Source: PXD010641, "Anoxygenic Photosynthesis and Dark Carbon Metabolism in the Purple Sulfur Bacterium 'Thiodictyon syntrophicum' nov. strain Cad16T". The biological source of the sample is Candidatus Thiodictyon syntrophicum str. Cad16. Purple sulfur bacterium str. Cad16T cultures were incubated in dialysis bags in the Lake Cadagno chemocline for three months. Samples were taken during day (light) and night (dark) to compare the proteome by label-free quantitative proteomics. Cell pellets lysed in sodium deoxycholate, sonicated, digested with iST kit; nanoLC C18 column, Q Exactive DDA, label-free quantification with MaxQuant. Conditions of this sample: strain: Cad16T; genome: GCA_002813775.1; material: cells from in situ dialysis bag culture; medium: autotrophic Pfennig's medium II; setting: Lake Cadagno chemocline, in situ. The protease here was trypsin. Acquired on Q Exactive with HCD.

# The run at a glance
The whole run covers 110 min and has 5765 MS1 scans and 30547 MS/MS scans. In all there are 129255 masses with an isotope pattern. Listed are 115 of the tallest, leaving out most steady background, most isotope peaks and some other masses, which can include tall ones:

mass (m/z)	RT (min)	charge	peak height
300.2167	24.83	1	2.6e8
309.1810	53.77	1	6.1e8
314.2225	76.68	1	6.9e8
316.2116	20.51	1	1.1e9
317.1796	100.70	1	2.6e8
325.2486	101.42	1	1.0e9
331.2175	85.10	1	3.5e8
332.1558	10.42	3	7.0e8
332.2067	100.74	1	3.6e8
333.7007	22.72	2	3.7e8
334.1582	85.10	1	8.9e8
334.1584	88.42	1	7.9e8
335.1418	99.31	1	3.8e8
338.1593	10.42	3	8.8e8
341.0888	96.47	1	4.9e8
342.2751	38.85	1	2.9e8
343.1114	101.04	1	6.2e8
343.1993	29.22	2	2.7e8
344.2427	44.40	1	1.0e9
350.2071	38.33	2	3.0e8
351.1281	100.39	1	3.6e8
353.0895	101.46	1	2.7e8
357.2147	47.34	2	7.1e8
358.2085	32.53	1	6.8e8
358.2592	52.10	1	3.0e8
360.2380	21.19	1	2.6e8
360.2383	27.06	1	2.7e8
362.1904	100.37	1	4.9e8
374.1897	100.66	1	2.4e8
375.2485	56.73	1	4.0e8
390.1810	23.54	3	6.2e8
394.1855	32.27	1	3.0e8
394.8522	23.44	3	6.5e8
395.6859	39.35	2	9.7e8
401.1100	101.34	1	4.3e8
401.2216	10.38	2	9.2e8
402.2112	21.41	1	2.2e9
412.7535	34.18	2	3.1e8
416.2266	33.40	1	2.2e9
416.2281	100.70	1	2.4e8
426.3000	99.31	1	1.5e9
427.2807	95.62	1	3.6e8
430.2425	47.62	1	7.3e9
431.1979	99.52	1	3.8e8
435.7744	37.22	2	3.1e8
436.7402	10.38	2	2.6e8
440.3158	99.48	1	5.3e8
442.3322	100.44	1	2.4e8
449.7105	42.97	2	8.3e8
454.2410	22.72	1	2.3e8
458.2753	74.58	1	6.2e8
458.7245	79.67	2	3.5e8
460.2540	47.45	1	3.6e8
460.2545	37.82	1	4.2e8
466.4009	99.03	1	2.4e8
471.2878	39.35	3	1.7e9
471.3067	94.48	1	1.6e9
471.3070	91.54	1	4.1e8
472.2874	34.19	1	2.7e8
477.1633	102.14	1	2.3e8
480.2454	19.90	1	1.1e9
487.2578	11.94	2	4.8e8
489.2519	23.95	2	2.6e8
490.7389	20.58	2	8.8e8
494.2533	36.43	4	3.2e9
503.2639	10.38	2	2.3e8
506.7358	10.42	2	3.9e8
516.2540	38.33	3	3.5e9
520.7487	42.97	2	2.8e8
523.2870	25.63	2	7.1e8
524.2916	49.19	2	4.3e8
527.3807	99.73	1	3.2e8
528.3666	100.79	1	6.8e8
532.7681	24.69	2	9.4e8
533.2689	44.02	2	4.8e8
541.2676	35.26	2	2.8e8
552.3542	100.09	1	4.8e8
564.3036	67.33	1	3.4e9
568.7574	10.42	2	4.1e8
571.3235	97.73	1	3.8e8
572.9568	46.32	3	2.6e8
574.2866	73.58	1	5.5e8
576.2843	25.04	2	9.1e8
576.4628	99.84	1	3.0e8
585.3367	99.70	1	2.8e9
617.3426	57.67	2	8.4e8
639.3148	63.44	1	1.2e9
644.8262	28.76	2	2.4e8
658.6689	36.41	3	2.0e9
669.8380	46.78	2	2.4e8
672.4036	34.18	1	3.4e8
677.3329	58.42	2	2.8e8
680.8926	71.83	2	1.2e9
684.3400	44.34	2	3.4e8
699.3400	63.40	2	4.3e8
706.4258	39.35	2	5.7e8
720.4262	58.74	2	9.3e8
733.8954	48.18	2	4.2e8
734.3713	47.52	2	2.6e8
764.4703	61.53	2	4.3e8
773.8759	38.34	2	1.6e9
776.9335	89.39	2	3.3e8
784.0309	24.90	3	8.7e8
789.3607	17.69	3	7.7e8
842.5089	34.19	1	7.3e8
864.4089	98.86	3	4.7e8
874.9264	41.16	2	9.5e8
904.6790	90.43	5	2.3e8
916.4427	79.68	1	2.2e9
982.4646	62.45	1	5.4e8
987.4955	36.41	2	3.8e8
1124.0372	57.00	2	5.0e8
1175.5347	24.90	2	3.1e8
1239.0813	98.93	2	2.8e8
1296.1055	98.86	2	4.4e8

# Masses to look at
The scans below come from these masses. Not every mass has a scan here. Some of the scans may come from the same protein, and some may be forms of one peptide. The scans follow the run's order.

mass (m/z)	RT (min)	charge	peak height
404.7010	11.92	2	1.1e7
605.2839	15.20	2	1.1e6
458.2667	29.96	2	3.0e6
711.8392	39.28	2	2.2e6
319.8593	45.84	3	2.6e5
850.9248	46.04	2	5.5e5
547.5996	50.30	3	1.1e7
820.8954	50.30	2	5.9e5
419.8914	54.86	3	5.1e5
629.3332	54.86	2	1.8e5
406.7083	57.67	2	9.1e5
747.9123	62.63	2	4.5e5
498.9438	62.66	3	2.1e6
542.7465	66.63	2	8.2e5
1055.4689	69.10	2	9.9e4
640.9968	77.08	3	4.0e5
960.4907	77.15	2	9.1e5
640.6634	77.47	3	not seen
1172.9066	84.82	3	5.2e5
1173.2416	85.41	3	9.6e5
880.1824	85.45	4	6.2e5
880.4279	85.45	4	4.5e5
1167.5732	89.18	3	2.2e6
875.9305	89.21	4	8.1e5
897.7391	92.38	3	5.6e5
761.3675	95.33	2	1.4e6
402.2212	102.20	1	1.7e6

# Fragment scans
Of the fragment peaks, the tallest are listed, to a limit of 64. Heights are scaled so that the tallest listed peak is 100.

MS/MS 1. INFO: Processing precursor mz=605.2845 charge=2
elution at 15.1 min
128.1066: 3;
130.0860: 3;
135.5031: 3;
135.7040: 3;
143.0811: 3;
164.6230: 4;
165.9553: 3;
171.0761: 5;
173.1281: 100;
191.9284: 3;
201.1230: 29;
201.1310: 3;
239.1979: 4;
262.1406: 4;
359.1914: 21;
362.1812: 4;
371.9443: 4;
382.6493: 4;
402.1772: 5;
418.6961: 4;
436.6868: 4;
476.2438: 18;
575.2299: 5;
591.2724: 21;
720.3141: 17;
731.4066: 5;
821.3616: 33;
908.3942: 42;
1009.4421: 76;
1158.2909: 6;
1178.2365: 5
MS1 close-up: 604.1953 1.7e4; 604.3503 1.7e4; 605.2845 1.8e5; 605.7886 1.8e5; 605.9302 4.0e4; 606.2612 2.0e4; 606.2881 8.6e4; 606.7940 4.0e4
Proposed peptide: SITSTEDTAER, probability 99%
Protein: Metalloprotease PmbA (THSYN_02770, A0A2K8U330, Candidatus Thiodictyon)
Peak assignments: a2 = 173.1281, b2 = 201.1230, y7-H2O++ = 402.1772, y4 = 476.2438, y5 = 591.2724, y6 = 720.3141, y7 = 821.3616, y8 = 908.3942, y9 = 1009.4421

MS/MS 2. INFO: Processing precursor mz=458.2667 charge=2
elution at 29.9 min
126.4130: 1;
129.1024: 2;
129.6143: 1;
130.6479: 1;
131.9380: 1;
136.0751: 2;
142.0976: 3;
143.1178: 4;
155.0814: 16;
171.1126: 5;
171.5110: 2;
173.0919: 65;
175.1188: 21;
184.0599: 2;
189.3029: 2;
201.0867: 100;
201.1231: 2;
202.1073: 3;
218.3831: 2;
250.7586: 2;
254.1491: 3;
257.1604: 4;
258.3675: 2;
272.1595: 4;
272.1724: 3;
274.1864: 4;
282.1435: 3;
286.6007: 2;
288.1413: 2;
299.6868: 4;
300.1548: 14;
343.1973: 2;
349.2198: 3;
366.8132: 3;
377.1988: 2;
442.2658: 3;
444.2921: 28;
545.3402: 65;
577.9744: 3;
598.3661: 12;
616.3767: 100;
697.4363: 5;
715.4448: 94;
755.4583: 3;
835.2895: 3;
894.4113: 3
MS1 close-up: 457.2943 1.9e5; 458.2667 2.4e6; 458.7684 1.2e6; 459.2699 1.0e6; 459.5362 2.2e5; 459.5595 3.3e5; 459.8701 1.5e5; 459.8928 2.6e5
Proposed peptide: AEVATGLVR, probability 99%
Protein: Metalloprotease PmbA (THSYN_02770, A0A2K8U330, Candidatus Thiodictyon)
Peak assignments: int. VA-CO = 143.1178, int. VA = 171.1126, a2 = 173.0919, y1 = 175.1188, b2 = 201.0867, y2-NH3 = 257.1604, a3 = 272.1595, y2 = 274.1864, b3-H2O = 282.1435, y6-H2O++ = 299.6868, b3 = 300.1548, int. ATGL = 343.1973, y7-H2O++ = 349.2198, y4 = 444.2921, y5 = 545.3402, y6-H2O = 598.3661, y6 = 616.3767, y7-H2O = 697.4363, y7 = 715.4448

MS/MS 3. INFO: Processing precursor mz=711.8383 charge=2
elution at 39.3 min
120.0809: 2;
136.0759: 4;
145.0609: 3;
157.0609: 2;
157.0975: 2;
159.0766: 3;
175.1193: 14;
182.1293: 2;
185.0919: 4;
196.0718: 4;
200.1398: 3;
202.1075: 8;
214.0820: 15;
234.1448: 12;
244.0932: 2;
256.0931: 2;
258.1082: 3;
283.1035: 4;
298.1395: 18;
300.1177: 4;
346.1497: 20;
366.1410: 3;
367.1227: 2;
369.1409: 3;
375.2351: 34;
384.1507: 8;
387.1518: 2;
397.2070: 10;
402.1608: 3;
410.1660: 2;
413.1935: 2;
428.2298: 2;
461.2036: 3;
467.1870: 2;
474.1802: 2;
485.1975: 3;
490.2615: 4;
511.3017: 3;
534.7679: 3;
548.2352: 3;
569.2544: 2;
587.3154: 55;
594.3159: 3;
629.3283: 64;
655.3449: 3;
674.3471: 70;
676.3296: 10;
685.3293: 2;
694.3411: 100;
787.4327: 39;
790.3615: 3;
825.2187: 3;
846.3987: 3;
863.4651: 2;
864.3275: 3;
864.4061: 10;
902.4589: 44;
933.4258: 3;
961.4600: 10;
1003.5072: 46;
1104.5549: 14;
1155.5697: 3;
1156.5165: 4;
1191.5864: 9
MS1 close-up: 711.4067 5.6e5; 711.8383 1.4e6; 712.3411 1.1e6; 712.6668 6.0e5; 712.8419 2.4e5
Proposed peptide: GSSSTTDLSPDSLR, probability 99%
Protein: Metalloprotease PmbA (THSYN_02770, A0A2K8U330, Candidatus Thiodictyon)
Peak assignments: b2 = 145.0609, int. SP-CO = 157.0975, y1 = 175.1193, int. SP = 185.0919, b3-H2O = 214.0820, int. SPD = 300.1177, y3 = 375.2351, int. SPDS = 387.1518, b5-H2O = 402.1608, y4 = 490.2615, y5 = 587.3154, y6 = 674.3471, y7 = 787.4327, y8 = 902.4589, b10 = 933.4258, y9 = 1003.5072, y10 = 1104.5549, y11 = 1191.5864

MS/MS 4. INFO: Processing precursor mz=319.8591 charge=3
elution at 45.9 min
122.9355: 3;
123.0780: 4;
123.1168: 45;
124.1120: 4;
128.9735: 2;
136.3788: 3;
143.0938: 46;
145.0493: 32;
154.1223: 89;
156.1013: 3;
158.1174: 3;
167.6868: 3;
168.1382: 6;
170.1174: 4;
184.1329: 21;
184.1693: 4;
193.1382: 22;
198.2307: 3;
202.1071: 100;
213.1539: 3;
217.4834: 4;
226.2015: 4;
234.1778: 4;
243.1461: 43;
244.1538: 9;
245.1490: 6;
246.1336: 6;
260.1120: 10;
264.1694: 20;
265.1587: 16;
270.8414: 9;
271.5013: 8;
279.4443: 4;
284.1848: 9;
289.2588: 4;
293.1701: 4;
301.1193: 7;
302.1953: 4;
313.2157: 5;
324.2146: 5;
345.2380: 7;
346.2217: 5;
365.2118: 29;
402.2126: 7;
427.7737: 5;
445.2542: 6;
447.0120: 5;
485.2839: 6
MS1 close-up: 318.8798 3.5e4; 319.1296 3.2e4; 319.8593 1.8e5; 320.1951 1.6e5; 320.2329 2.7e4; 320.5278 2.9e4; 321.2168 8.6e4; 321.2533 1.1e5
Proposed peptide: not identified

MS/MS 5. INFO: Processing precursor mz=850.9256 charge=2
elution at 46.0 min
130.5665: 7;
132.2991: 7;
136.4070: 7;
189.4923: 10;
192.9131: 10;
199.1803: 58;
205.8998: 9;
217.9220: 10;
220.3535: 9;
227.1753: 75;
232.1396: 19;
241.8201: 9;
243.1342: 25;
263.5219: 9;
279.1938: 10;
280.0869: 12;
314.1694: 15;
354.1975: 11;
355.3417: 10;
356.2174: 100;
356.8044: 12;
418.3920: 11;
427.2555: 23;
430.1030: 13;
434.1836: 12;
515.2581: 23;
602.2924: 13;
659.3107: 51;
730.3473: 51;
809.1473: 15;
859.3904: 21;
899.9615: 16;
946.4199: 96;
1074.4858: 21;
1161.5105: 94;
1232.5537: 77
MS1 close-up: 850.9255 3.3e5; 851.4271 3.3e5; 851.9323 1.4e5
Proposed peptide: ILELASQSEAGSGPEGR, probability 99%
Protein: CopG family transcriptional regulator (THSYN_08530, A0A2K8U6F2, Candidatus Thiodictyon)
Peak assignments: a2 = 199.1803, b2 = 227.1753, y2 = 232.1396, int. LE = 243.1342, int. ELA = 314.1694, b3 = 356.2174, int. LELA = 427.2555, y5 = 515.2581, y6 = 602.2924, y7 = 659.3107, y8 = 730.3473, y9 = 859.3904, y10 = 946.4199, y11 = 1074.4858, y12 = 1161.5105, y13 = 1232.5537

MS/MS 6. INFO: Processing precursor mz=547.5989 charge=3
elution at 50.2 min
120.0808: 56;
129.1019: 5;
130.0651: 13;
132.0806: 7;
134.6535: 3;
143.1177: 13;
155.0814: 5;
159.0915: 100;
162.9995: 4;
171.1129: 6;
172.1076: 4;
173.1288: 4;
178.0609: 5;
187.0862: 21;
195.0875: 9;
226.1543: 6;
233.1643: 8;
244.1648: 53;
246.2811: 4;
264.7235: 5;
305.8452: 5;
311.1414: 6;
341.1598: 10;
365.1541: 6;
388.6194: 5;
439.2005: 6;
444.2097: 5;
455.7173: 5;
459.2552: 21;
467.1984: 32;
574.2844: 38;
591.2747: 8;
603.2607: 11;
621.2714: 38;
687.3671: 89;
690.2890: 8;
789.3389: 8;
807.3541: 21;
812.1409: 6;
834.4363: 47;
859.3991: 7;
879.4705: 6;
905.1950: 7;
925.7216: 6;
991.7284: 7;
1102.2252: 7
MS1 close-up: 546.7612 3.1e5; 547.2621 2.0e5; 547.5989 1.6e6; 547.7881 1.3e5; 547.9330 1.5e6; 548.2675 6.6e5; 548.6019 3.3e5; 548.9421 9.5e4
Proposed peptide: GHGNTPGWFLDNTPK, probability 99%
Protein: Transketolase (THSYN_04815, A0A2K8U430, Candidatus Thiodictyon)
Peak assignments: imm F = 120.0808, y1-H2O = 129.1019, int. PG = 155.0814, imm W = 159.0915, b2 = 195.0875, y2-H2O = 226.1543, y2 = 244.1648, b7++ = 311.1414, int. PGW = 341.1598, int. LDNT = 444.2097, y4 = 459.2552, b5 = 467.1984, y5 = 574.2844, b7-H2O = 603.2607, b7 = 621.2714, y6 = 687.3671, b8-H2O = 789.3389, b8 = 807.3541, y7 = 834.4363

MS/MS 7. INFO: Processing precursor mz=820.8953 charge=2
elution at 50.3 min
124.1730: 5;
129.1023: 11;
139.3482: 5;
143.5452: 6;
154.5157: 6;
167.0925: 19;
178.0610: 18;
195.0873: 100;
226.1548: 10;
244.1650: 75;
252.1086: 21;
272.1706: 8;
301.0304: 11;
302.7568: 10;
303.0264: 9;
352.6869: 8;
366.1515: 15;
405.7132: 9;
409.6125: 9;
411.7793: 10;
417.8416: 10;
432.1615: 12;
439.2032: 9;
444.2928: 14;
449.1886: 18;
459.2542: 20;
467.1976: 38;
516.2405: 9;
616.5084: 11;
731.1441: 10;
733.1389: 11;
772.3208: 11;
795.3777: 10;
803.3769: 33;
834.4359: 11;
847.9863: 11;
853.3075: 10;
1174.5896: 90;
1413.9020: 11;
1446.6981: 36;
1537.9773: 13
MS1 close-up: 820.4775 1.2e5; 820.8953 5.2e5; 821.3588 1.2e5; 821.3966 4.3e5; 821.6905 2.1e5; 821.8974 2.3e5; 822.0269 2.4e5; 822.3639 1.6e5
Same neutral mass as scan 6, at another charge and at about the same time. The peaks in common include scan 6's b2, b5, y2, y4 and y7.
Proposed peptide: GHGNTPGWFLDNTPK, probability 99%
Protein: Transketolase (THSYN_04815, A0A2K8U430, Candidatus Thiodictyon)
Peak assignments: y1-H2O = 129.1023, a2 = 167.0925, b2 = 195.0873, y2-H2O = 226.1548, y2 = 244.1650, b3 = 252.1086, b4 = 366.1515, a5 = 439.2032, b5-H2O = 449.1886, y4 = 459.2542, b5 = 467.1976, y7 = 834.4359, y10 = 1174.5896, y13 = 1446.6981

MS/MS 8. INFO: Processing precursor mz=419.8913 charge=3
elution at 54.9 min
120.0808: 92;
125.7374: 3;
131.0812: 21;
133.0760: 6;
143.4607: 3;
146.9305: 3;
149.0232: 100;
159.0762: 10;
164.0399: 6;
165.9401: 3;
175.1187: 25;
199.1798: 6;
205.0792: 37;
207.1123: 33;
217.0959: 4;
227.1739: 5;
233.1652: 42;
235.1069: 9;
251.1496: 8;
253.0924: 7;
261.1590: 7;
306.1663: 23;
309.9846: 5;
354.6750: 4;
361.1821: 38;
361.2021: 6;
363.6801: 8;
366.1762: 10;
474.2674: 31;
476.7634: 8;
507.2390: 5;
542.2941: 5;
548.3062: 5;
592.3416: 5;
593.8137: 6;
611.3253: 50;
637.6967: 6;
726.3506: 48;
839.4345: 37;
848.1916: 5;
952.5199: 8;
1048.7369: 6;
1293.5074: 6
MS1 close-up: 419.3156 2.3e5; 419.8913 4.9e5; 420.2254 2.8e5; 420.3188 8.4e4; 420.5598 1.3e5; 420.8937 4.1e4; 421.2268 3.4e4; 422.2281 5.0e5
Proposed peptide: ASFLLDHLGER, probability 99%
Protein: Metalloprotease PmbA (THSYN_02770, A0A2K8U330, Candidatus Thiodictyon)
Peak assignments: imm F = 120.0808, a2 = 131.0812, b2 = 159.0762, y1 = 175.1187, int. LL-CO = 199.1798, int. SF-CO = 207.1123, int. SF-H2O = 217.0959, int. LL = 227.1739, int. FL-CO = 233.1652, int. SF = 235.1069, int. HL = 251.1496, int. DH = 253.0924, int. FL = 261.1590, y5++ = 306.1663, y6-H2O++ = 354.6750, y3 = 361.1821, y6++ = 363.6801, int. LDH = 366.1762, y4 = 474.2674, y8++ = 476.7634, y10++ = 593.8137, y5 = 611.3253, y6 = 726.3506, y7 = 839.4345, y8 = 952.5199

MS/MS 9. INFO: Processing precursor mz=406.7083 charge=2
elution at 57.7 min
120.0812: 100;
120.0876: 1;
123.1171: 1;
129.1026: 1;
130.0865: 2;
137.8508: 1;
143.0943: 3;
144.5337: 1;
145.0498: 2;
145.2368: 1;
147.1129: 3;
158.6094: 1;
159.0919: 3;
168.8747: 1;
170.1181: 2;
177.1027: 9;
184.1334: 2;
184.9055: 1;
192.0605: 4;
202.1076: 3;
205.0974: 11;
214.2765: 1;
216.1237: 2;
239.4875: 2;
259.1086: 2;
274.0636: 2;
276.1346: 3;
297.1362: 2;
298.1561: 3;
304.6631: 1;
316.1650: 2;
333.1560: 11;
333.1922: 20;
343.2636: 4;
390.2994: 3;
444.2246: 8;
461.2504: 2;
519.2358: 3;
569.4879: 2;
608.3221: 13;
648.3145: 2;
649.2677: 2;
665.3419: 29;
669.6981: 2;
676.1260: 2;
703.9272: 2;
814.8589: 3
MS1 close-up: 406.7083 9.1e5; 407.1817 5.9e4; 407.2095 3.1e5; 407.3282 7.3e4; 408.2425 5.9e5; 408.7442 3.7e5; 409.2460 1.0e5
Proposed peptide: unidentified

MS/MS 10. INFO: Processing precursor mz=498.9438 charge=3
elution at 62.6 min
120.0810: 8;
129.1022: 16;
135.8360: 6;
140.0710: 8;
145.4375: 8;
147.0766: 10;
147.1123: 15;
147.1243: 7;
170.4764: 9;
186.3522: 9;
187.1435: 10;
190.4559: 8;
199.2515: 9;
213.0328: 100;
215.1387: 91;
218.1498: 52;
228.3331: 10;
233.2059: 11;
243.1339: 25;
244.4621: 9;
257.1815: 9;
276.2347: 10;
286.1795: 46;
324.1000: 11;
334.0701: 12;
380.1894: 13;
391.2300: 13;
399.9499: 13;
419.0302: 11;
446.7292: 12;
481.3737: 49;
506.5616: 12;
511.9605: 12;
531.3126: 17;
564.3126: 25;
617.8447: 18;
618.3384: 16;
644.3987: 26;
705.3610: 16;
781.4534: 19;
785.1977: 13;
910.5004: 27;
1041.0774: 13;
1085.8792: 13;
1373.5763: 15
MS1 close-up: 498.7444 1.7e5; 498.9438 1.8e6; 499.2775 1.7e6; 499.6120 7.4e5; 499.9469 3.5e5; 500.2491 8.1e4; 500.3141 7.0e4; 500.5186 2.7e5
Proposed peptide: LEQTIEHLLAEAK, probability 99%
Protein: Metalloprotease PmbA (THSYN_02770, A0A2K8U330, Candidatus Thiodictyon)
Peak assignments: y1-H2O = 129.1022, y1 = 147.1123, a2 = 215.1387, y2 = 218.1498, b2 = 243.1339, int. IEH = 380.1894, y7++ = 391.2300, y5 = 531.3126, y11-H2O++ = 617.8447, y11-NH3++ = 618.3384, y6 = 644.3987, y7 = 781.4534, y8 = 910.5004

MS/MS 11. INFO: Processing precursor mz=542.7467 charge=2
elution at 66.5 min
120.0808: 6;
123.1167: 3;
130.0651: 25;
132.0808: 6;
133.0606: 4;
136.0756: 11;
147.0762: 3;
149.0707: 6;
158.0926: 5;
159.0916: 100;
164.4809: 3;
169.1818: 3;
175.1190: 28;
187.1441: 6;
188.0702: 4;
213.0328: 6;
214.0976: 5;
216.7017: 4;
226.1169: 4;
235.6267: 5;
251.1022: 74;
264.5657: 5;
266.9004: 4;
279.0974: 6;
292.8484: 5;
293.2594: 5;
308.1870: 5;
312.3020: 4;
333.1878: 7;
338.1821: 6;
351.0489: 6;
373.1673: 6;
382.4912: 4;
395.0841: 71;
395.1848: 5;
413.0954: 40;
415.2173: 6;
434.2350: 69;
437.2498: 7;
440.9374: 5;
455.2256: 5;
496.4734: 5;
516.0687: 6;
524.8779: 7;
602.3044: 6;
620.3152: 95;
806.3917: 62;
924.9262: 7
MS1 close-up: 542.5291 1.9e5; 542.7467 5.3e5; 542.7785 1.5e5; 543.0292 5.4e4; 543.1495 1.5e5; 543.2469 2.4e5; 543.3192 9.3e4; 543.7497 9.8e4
Proposed peptide: DYWWTSAR, probability 99%
Protein: Metalloprotease PmbA (THSYN_02770, A0A2K8U330, Candidatus Thiodictyon)
Peak assignments: imm Y = 136.0756, y1-NH3 = 158.0926, imm W = 159.0916, y1 = 175.1190, a2 = 251.1022, b2 = 279.0974, y3 = 333.1878, int. WW = 373.1673, y6-NH3++ = 395.1848, y4 = 434.2350, y5-H2O = 602.3044, y5 = 620.3152, y6 = 806.3917

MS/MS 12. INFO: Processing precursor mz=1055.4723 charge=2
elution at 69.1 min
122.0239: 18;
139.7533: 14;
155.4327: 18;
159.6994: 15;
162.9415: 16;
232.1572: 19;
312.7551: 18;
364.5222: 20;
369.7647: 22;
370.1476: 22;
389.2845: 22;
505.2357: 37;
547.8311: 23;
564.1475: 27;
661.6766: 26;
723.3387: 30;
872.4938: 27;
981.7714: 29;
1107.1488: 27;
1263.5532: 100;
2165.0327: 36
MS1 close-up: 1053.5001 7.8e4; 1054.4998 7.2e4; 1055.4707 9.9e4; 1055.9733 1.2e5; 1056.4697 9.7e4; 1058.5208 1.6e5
Proposed peptide: IVGEGFDEPEGAADAFAGSDR, probability 60%
Protein: Uncharacterized protein (THSYN_27695, A0A2K8UFL6, Candidatus Thiodictyon), if the peptide is right
Peak assignments: y5 = 505.2357, y7 = 723.3387, y13 = 1263.5532

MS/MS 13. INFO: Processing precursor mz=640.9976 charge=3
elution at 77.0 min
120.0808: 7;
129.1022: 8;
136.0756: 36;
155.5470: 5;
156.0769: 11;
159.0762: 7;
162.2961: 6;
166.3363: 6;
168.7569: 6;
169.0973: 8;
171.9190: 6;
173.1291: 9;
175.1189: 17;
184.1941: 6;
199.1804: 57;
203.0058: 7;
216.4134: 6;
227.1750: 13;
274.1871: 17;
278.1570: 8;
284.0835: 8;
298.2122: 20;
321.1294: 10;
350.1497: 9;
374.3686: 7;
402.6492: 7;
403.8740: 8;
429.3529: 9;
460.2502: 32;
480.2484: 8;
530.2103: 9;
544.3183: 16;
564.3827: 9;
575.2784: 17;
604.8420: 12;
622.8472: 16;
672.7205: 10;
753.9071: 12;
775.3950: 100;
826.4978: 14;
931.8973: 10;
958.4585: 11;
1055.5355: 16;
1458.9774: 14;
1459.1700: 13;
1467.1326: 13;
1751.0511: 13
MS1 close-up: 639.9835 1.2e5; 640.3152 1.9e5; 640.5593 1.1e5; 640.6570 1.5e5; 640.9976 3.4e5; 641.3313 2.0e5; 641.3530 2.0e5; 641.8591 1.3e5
Proposed peptide: LIAIYDDNNISIDGEVR isolated at M+1, probability 90%
Protein: Transketolase (THSYN_04815, A0A2K8U430, Candidatus Thiodictyon)
Peak assignments: imm Y = 136.0756, y1 = 175.1189, a2 = 199.1804, b2 = 227.1750, y2 = 274.1871, b3 = 298.2122, y4 = 460.2502, y5 = 575.2784, y7 = 775.3950

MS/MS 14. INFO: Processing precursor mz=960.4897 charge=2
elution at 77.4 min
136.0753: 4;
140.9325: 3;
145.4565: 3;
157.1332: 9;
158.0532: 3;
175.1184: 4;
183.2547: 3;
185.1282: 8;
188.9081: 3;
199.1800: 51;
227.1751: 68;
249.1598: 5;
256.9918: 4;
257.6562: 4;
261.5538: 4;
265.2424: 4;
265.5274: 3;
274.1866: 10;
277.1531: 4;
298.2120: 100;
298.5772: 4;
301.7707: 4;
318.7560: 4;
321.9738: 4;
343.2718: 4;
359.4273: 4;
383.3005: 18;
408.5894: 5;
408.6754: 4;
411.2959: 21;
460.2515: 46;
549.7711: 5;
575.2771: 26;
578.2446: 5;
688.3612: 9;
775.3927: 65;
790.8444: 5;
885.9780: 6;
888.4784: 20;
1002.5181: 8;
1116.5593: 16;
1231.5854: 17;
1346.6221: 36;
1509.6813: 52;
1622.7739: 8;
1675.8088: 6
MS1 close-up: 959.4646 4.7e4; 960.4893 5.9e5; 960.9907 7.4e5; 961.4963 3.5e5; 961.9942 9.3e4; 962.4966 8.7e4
Proposed peptide: LIAIYDDNNISIDGEVR, probability 99%
Protein: Transketolase (THSYN_04815, A0A2K8U430, Candidatus Thiodictyon)
Peak assignments: imm Y = 136.0753, int. IA-CO = 157.1332, y1 = 175.1184, int. IA = 185.1282, a2 = 199.1800, b2 = 227.1751, int. IY-CO = 249.1598, y2 = 274.1866, int. IY = 277.1531, b3 = 298.2120, a4 = 383.3005, b4 = 411.2959, y4 = 460.2515, y5 = 575.2771, y6 = 688.3612, y7 = 775.3927, y8 = 888.4784, y9 = 1002.5181, y10 = 1116.5593, y11 = 1231.5854, y12 = 1346.6221, y13 = 1509.6813, y14 = 1622.7739

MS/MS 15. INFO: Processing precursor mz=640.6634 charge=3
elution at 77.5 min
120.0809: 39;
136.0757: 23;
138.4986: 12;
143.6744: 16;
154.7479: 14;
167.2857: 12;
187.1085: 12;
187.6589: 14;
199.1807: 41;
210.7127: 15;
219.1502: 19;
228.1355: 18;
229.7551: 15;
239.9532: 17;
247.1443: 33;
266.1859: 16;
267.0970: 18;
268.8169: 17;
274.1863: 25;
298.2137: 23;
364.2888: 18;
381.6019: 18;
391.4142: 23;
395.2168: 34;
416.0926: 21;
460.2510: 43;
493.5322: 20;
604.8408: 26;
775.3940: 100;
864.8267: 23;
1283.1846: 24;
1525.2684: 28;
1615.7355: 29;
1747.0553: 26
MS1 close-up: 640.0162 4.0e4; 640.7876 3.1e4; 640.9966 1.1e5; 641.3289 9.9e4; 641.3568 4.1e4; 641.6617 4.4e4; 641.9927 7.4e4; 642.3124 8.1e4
Same neutral mass as scan 14, in a different charge state and at about the same time. The peaks in common include that scan's b3, y2, y4 and y7.
Proposed peptide: LIAIYDDNNISIDGEVR, probability 90%
Protein: Transketolase (THSYN_04815, A0A2K8U430, Candidatus Thiodictyon)
Peak assignments: imm Y = 136.0757, a2 = 199.1807, y2 = 274.1863, b3 = 298.2137, y4 = 460.2510, y7 = 775.3940

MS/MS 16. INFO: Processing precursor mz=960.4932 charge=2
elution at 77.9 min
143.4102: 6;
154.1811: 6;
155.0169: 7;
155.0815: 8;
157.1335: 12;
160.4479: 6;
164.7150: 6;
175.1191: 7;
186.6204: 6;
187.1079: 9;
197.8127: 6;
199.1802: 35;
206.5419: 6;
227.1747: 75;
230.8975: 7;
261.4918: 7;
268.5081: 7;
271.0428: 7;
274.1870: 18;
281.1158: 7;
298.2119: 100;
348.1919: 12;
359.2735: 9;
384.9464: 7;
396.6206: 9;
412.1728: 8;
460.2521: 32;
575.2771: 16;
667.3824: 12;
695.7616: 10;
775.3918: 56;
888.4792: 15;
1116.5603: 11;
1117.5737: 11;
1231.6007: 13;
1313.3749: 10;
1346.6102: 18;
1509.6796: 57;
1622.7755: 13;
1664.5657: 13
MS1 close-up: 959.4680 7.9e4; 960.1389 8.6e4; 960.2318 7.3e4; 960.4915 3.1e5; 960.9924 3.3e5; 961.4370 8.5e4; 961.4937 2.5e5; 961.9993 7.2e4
The same neutral mass as scan 15, in a different charge state and at about the same time. Recurring here: that scan's b3, y2, y4 and y7.
Proposed peptide: LIAIYDDNNISIDGEVR, probability 99%
Protein: Transketolase (THSYN_04815, A0A2K8U430, Candidatus Thiodictyon)
Peak assignments: y1 = 175.1191, a2 = 199.1802, b2 = 227.1747, y2 = 274.1870, b3 = 298.2119, int. AIY = 348.1919, y4 = 460.2521, y5 = 575.2771, y7 = 775.3918, y8 = 888.4792, y10 = 1116.5603, y11 = 1231.6007, y12 = 1346.6102, y13 = 1509.6796, y14 = 1622.7755

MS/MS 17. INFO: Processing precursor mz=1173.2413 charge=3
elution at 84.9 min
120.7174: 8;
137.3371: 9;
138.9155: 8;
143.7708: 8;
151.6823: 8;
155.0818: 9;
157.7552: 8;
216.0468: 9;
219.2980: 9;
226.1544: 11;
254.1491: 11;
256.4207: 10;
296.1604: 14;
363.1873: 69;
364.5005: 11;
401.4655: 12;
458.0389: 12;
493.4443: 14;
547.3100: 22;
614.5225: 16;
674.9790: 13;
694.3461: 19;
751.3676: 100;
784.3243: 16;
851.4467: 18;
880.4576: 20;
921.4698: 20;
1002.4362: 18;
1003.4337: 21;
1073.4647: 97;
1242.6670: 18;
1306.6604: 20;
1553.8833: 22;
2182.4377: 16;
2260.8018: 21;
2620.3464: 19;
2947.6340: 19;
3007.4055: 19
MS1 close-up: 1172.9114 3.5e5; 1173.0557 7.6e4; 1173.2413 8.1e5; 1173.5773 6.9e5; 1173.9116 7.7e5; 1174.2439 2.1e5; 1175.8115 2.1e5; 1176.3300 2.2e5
Proposed peptide: TPGHPEYGYAPGVETTTGPLGQGITNAVGM[Oxidation]ALSEK isolated at M+1, probability 90%
Protein: Transketolase (THSYN_04815, A0A2K8U430, Candidatus Thiodictyon)
Peak assignments: int. PG = 155.0818, int. PGV = 254.1491, y3 = 363.1873, y5 = 547.3100, y6 = 694.3461, y7 = 751.3676, y17++ = 851.4467, y9 = 921.4698, b9 = 1002.4362, b9 13C = 1003.4337, b10 = 1073.4647, y13-CH4SO = 1242.6670, y13 = 1306.6604

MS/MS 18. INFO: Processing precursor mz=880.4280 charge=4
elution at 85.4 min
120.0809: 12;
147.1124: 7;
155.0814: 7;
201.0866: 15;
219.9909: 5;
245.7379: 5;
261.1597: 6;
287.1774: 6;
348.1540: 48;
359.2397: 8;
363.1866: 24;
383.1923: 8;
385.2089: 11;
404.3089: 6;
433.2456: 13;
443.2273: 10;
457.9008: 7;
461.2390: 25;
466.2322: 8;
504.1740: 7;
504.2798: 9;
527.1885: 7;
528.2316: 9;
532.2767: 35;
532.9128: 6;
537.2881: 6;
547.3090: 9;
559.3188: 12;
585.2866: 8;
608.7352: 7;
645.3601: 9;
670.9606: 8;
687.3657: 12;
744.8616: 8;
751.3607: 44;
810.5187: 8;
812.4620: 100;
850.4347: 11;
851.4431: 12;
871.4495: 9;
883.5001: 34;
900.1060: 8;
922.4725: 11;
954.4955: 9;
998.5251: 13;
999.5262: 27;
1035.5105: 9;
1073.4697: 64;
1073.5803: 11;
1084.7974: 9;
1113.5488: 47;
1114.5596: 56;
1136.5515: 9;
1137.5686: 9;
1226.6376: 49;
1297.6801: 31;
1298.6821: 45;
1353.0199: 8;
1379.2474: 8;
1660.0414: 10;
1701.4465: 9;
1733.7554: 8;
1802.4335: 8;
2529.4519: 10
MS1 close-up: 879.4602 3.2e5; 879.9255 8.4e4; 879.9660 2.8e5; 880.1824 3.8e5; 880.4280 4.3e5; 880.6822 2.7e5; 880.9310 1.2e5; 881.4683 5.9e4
Proposed peptide: TPGHPEYGYAPGVETTTGPLGQGITNAVGM[Oxidation]ALSEK isolated at M+2, probability 80%; or TPGHPEYGYAPGVETTTGPLGQ[Deamidated]GITNAVGM[Oxidation]ALSEK isolated at M+1, probability 5%
Protein: Transketolase (THSYN_04815, A0A2K8U430, Candidatus Thiodictyon)
Peak assignments, taking the likeliest candidate: y1 = 147.1124, y3 = 363.1866, int. PGVE = 383.1923, y9++ = 461.2390, b10-H2O++ = 528.2316, y5 = 547.3090, int. PGVETT = 585.2866, y7-CH4SO = 687.3657, y7 = 751.3607, y8 = 850.4347, y17++ = 851.4431, y18-NH3++ = 871.4495, y10 = 1035.5105, b10 = 1073.4697, y11 = 1136.5515

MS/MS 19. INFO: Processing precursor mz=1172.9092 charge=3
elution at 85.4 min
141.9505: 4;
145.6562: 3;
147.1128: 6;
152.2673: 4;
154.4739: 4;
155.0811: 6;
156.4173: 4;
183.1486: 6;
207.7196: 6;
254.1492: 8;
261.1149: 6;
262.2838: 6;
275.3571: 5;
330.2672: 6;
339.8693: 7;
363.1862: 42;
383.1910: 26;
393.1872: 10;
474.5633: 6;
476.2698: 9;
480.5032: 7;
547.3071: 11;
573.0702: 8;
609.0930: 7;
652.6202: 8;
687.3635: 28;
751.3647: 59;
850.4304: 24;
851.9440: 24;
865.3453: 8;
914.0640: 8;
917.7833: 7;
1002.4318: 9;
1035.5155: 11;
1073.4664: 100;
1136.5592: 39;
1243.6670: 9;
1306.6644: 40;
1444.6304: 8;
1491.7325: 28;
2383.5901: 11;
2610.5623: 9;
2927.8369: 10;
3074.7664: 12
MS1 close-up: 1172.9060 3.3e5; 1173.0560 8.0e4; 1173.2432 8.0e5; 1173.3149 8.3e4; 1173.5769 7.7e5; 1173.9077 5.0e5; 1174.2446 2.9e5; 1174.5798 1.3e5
Proposed peptide: TPGHPEYGYAPGVETTTGPLGQGITNAVGM[Oxidation]ALSEK, probability 90%
Protein: Transketolase (THSYN_04815, A0A2K8U430, Candidatus Thiodictyon)
Peak assignments: y1 = 147.1128, int. PG = 155.0811, int. PGV = 254.1492, y3 = 363.1862, int. PGVE = 383.1910, b4 = 393.1872, y4 = 476.2698, y5 = 547.3071, y7-CH4SO = 687.3635, y7 = 751.3647, y8 = 850.4304, b9 = 1002.4318, y10 = 1035.5155, b10 = 1073.4664, y11 = 1136.5592, y13 = 1306.6644, y15 = 1491.7325

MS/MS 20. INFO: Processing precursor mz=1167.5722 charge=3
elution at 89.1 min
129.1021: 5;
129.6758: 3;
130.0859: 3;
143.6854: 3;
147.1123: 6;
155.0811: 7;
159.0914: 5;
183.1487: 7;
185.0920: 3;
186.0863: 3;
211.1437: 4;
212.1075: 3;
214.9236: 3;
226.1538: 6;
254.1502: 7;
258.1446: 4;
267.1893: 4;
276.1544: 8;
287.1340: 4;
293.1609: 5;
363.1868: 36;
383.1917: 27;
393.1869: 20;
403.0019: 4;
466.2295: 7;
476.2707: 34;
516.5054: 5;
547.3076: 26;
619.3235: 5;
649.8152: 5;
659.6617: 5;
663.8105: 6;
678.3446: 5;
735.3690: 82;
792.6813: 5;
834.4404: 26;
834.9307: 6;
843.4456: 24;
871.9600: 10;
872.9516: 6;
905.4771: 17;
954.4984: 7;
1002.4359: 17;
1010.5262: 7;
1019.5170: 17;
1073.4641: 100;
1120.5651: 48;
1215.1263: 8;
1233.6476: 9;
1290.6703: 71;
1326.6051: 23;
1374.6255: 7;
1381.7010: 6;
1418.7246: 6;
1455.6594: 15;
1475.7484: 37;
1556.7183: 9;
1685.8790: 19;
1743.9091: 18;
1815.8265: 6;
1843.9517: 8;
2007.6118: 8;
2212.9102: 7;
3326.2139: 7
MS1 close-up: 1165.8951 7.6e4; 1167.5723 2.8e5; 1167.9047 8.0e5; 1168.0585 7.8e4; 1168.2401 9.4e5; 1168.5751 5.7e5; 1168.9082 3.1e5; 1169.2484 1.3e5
Compared with scan 19, the neutral mass is about 16.01 Da lighter. The peaks in common include scan 19's b4, b9, b10, y1, y3, y4 and y5. Moved by the same mass: that scan's y7 to 735.3690, y10 to 1019.5170, y11 to 1120.5651, y13 to 1290.6703, y15 to 1475.7484.
Proposed peptide: TPGHPEYGYAPGVETTTGPLGQGITNAVGMALSEK, probability 99%
Protein: Transketolase (THSYN_04815, A0A2K8U430, Candidatus Thiodictyon)
Peak assignments: y1-H2O = 129.1021, y1-NH3 = 130.0859, y1 = 147.1123, int. PG = 155.0811, int. PL-CO = 183.1487, int. GQ = 186.0863, int. PL = 211.1437, int. PGV = 254.1502, y2-H2O = 258.1446, y2 = 276.1544, int. TNA = 287.1340, y3 = 363.1868, int. PGVE = 383.1917, b4 = 393.1869, y4 = 476.2707, y5 = 547.3076, b13++ = 663.8105, y6 = 678.3446, y7 = 735.3690, y8 = 834.4404, y17-NH3++ = 834.9307, y17++ = 843.4456, y18++ = 871.9600, y9 = 905.4771, b9 = 1002.4359, y10 = 1019.5170, b10 = 1073.4641, y11 = 1120.5651, y12 = 1233.6476, y13 = 1290.6703, b13 = 1326.6051, y14 = 1418.7246, b14 = 1455.6594, y15 = 1475.7484, y17 = 1685.8790, b18 = 1815.8265, y19 = 1843.9517

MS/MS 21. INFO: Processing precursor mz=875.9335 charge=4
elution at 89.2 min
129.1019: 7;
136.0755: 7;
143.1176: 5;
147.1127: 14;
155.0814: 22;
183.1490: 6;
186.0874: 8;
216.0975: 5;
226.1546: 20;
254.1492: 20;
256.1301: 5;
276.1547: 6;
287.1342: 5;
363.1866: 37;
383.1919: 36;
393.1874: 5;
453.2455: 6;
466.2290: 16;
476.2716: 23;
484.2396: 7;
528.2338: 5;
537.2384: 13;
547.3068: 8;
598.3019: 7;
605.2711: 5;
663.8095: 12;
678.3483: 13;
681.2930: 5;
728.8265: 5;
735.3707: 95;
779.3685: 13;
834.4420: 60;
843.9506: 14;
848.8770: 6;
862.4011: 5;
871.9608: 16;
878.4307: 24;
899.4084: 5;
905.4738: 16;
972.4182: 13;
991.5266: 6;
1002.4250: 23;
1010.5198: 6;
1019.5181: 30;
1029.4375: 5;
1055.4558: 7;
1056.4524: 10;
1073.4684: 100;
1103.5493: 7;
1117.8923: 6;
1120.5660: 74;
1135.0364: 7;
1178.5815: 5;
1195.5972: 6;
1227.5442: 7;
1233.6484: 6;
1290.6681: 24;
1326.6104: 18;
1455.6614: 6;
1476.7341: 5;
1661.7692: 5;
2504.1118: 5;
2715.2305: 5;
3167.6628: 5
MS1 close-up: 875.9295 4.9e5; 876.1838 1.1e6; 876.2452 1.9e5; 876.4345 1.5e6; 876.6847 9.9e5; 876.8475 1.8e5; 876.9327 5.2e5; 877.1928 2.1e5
Same neutral mass as scan 20, at another charge and at about the same time. Shared peaks include scan 20's y7, y8, y9, y10, y11, y12, y13 and y18++.
Proposed peptide: TPGHPEYGYAPGVETTTGPLGQGITNAVGMALSEK, probability 99%
Protein: Transketolase (THSYN_04815, A0A2K8U430, Candidatus Thiodictyon)
Peak assignments: y1-H2O = 129.1019, imm Y = 136.0755, y1 = 147.1127, int. PG = 155.0814, int. GQ = 186.0874, int. TN = 216.0975, int. PGV = 254.1492, b3 = 256.1301, y2 = 276.1547, int. TNA = 287.1342, y3 = 363.1866, int. PGVE = 383.1919, b4 = 393.1874, y9++ = 453.2455, y4 = 476.2716, int. PGVET = 484.2396, b10-H2O++ = 528.2338, b10++ = 537.2384, y5 = 547.3068, b12-H2O++ = 605.2711, b13++ = 663.8095, y6 = 678.3483, y7 = 735.3707, y8 = 834.4420, y18++ = 871.9608, b18-H2O++ = 899.4084, y9 = 905.4738, b9 = 1002.4250, y10 = 1019.5181, b10-H2O = 1055.4558, b10 = 1073.4684, y11-NH3 = 1103.5493, y11 = 1120.5660, b12 = 1227.5442, y12 = 1233.6484, y13 = 1290.6681, b13 = 1326.6104, b14 = 1455.6614

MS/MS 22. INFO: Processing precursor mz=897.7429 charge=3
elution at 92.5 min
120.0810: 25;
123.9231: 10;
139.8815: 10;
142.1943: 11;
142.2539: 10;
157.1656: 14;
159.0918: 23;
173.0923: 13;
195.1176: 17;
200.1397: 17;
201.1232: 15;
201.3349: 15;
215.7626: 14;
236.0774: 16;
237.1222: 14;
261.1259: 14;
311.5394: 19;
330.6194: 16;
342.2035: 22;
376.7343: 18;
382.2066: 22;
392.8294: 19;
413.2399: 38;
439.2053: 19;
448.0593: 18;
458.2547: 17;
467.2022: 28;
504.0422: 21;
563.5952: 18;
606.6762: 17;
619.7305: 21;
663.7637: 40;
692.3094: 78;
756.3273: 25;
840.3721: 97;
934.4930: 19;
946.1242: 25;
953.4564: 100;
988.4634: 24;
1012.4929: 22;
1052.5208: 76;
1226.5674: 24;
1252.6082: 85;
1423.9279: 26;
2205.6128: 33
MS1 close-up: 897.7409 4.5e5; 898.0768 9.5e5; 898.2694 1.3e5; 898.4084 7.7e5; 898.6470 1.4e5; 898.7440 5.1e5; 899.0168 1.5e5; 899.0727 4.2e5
Proposed peptide: ANSGHPGAPM[Oxidation]GM[Oxidation]ADIAEVLWNDFMK, probability 90%
Protein: Transketolase (THSYN_04815, A0A2K8U430, Candidatus Thiodictyon)
Peak assignments: imm F = 120.0810, imm W = 159.0918, y2-NH3 = 261.1259, int. EVL = 342.2035, int. IAEV = 413.2399, a5 = 439.2053, b5 = 467.2022, b14++ = 663.7637, b8 = 692.3094, y6 = 840.3721, y7 = 953.4564, y8 = 1052.5208, y10 = 1252.6082

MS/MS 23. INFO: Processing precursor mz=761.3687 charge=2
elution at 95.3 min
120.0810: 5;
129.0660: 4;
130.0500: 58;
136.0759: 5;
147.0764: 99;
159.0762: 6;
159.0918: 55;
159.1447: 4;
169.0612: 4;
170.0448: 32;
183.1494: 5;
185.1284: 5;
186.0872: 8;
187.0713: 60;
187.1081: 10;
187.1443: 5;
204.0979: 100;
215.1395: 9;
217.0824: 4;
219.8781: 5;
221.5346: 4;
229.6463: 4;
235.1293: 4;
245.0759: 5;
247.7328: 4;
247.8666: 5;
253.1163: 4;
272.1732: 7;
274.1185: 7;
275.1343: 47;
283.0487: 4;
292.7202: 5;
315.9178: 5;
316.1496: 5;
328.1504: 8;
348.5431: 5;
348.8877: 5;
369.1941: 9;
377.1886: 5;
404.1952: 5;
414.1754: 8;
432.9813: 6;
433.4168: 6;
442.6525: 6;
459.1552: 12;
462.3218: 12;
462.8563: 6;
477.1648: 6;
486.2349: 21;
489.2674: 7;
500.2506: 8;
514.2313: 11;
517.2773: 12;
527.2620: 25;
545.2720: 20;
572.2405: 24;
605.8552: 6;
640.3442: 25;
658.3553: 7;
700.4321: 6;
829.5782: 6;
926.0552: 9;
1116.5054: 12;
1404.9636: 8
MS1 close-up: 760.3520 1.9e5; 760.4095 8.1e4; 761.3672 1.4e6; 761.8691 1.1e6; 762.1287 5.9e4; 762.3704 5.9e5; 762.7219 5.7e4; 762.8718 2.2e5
Proposed peptide: TGSWLIDEMTIAGQ, probability 99%
Protein: Metalloprotease PmbA (THSYN_02770, A0A2K8U330, Candidatus Thiodictyon)
Peak assignments: y1-H2O = 129.0660, y1-NH3 = 130.0500, y1 = 147.0764, b2 = 159.0762, imm W = 159.0918, int. IA = 185.1284, y2-H2O = 186.0872, y2-NH3 = 187.0713, int. TI-CO = 187.1443, y2 = 204.0979, int. TI = 215.1395, int. DE-CO = 217.0824, int. DE = 245.0759, int. SW = 274.1185, y3 = 275.1343, b4-H2O = 414.1754, int. DEMT = 477.1648, y5 = 489.2674, a5 = 517.2773, b5-H2O = 527.2620, b5 = 545.2720, b6-H2O = 640.3442, b6 = 658.3553, b10-H2O = 1116.5054

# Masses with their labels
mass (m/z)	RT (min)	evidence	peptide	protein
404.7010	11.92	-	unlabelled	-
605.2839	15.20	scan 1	SITSTEDTAER	Metalloprotease PmbA (A0A2K8U330)
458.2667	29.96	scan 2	AEVATGLVR	Metalloprotease PmbA (A0A2K8U330)
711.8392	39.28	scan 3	GSSSTTDLSPDSLR	Metalloprotease PmbA (A0A2K8U330)
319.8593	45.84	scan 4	unlabelled	-
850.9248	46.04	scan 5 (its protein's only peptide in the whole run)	ILELASQSEAGSGPEGR	CopG family transcriptional regulator (A0A2K8U6F2) (rests on one peptide)
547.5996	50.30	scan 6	GHGNTPGWFLDNTPK	Transketolase (A0A2K8U430)
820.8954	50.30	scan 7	GHGNTPGWFLDNTPK	Transketolase (A0A2K8U430)
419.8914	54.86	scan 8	ASFLLDHLGER	Metalloprotease PmbA (A0A2K8U330)
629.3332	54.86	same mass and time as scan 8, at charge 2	ASFLLDHLGER	Metalloprotease PmbA (A0A2K8U330)
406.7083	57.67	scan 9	unlabelled	-
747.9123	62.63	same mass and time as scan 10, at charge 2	LEQTIEHLLAEAK	Metalloprotease PmbA (A0A2K8U330)
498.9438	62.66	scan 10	LEQTIEHLLAEAK	Metalloprotease PmbA (A0A2K8U330)
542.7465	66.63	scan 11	DYWWTSAR	Metalloprotease PmbA (A0A2K8U330)
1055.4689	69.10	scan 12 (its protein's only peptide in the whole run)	IVGEGFDEPEGAADAFAGSDR (uncertain)	Uncharacterized protein (A0A2K8UFL6), if the peptide is right (rests on one peptide)
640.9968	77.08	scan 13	LIAIYDDNNISIDGEVR isolated at M+1	Transketolase (A0A2K8U430)
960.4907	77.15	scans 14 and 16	LIAIYDDNNISIDGEVR	Transketolase (A0A2K8U430)
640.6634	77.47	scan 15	LIAIYDDNNISIDGEVR	Transketolase (A0A2K8U430)
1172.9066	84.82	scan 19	TPGHPEYGYAPGVETTTGPLGQGITNAVGM[Oxidation]ALSEK	Transketolase (A0A2K8U430)
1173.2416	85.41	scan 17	TPGHPEYGYAPGVETTTGPLGQGITNAVGM[Oxidation]ALSEK isolated at M+1	Transketolase (A0A2K8U430)
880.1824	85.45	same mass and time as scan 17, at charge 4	TPGHPEYGYAPGVETTTGPLGQGITNAVGM[Oxidation]ALSEK isolated at M+1	Transketolase (A0A2K8U430)
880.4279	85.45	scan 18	TPGHPEYGYAPGVETTTGPLGQGITNAVGM[Oxidation]ALSEK isolated at M+2 (uncertain)	Transketolase (A0A2K8U430)
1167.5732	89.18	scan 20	TPGHPEYGYAPGVETTTGPLGQGITNAVGMALSEK	Transketolase (A0A2K8U430)
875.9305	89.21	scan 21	TPGHPEYGYAPGVETTTGPLGQGITNAVGMALSEK	Transketolase (A0A2K8U430)
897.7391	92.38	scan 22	ANSGHPGAPM[Oxidation]GM[Oxidation]ADIAEVLWNDFMK	Transketolase (A0A2K8U430)
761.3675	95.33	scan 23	TGSWLIDEMTIAGQ	Metalloprotease PmbA (A0A2K8U330)
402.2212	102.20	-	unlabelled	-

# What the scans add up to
- Scans 1, 2, 3, 8, 10, 11 and 23: 7 peptides of Metalloprotease PmbA (THSYN_02770, A0A2K8U330, Candidatus Thiodictyon). These scans cover residues 2-12, 16-28, 76-89, 203-210, 249-257, 272-282 and 436-449 of its 449 residues.
- Scans 6, 7, 13, 14, 15, 16, 17, 18, 19, 20, 21 and 22: 4 peptides of Transketolase (THSYN_04815, A0A2K8U430, Candidatus Thiodictyon). These scans cover residues 22-46, 97-131 and 178-209 of its 668 residues.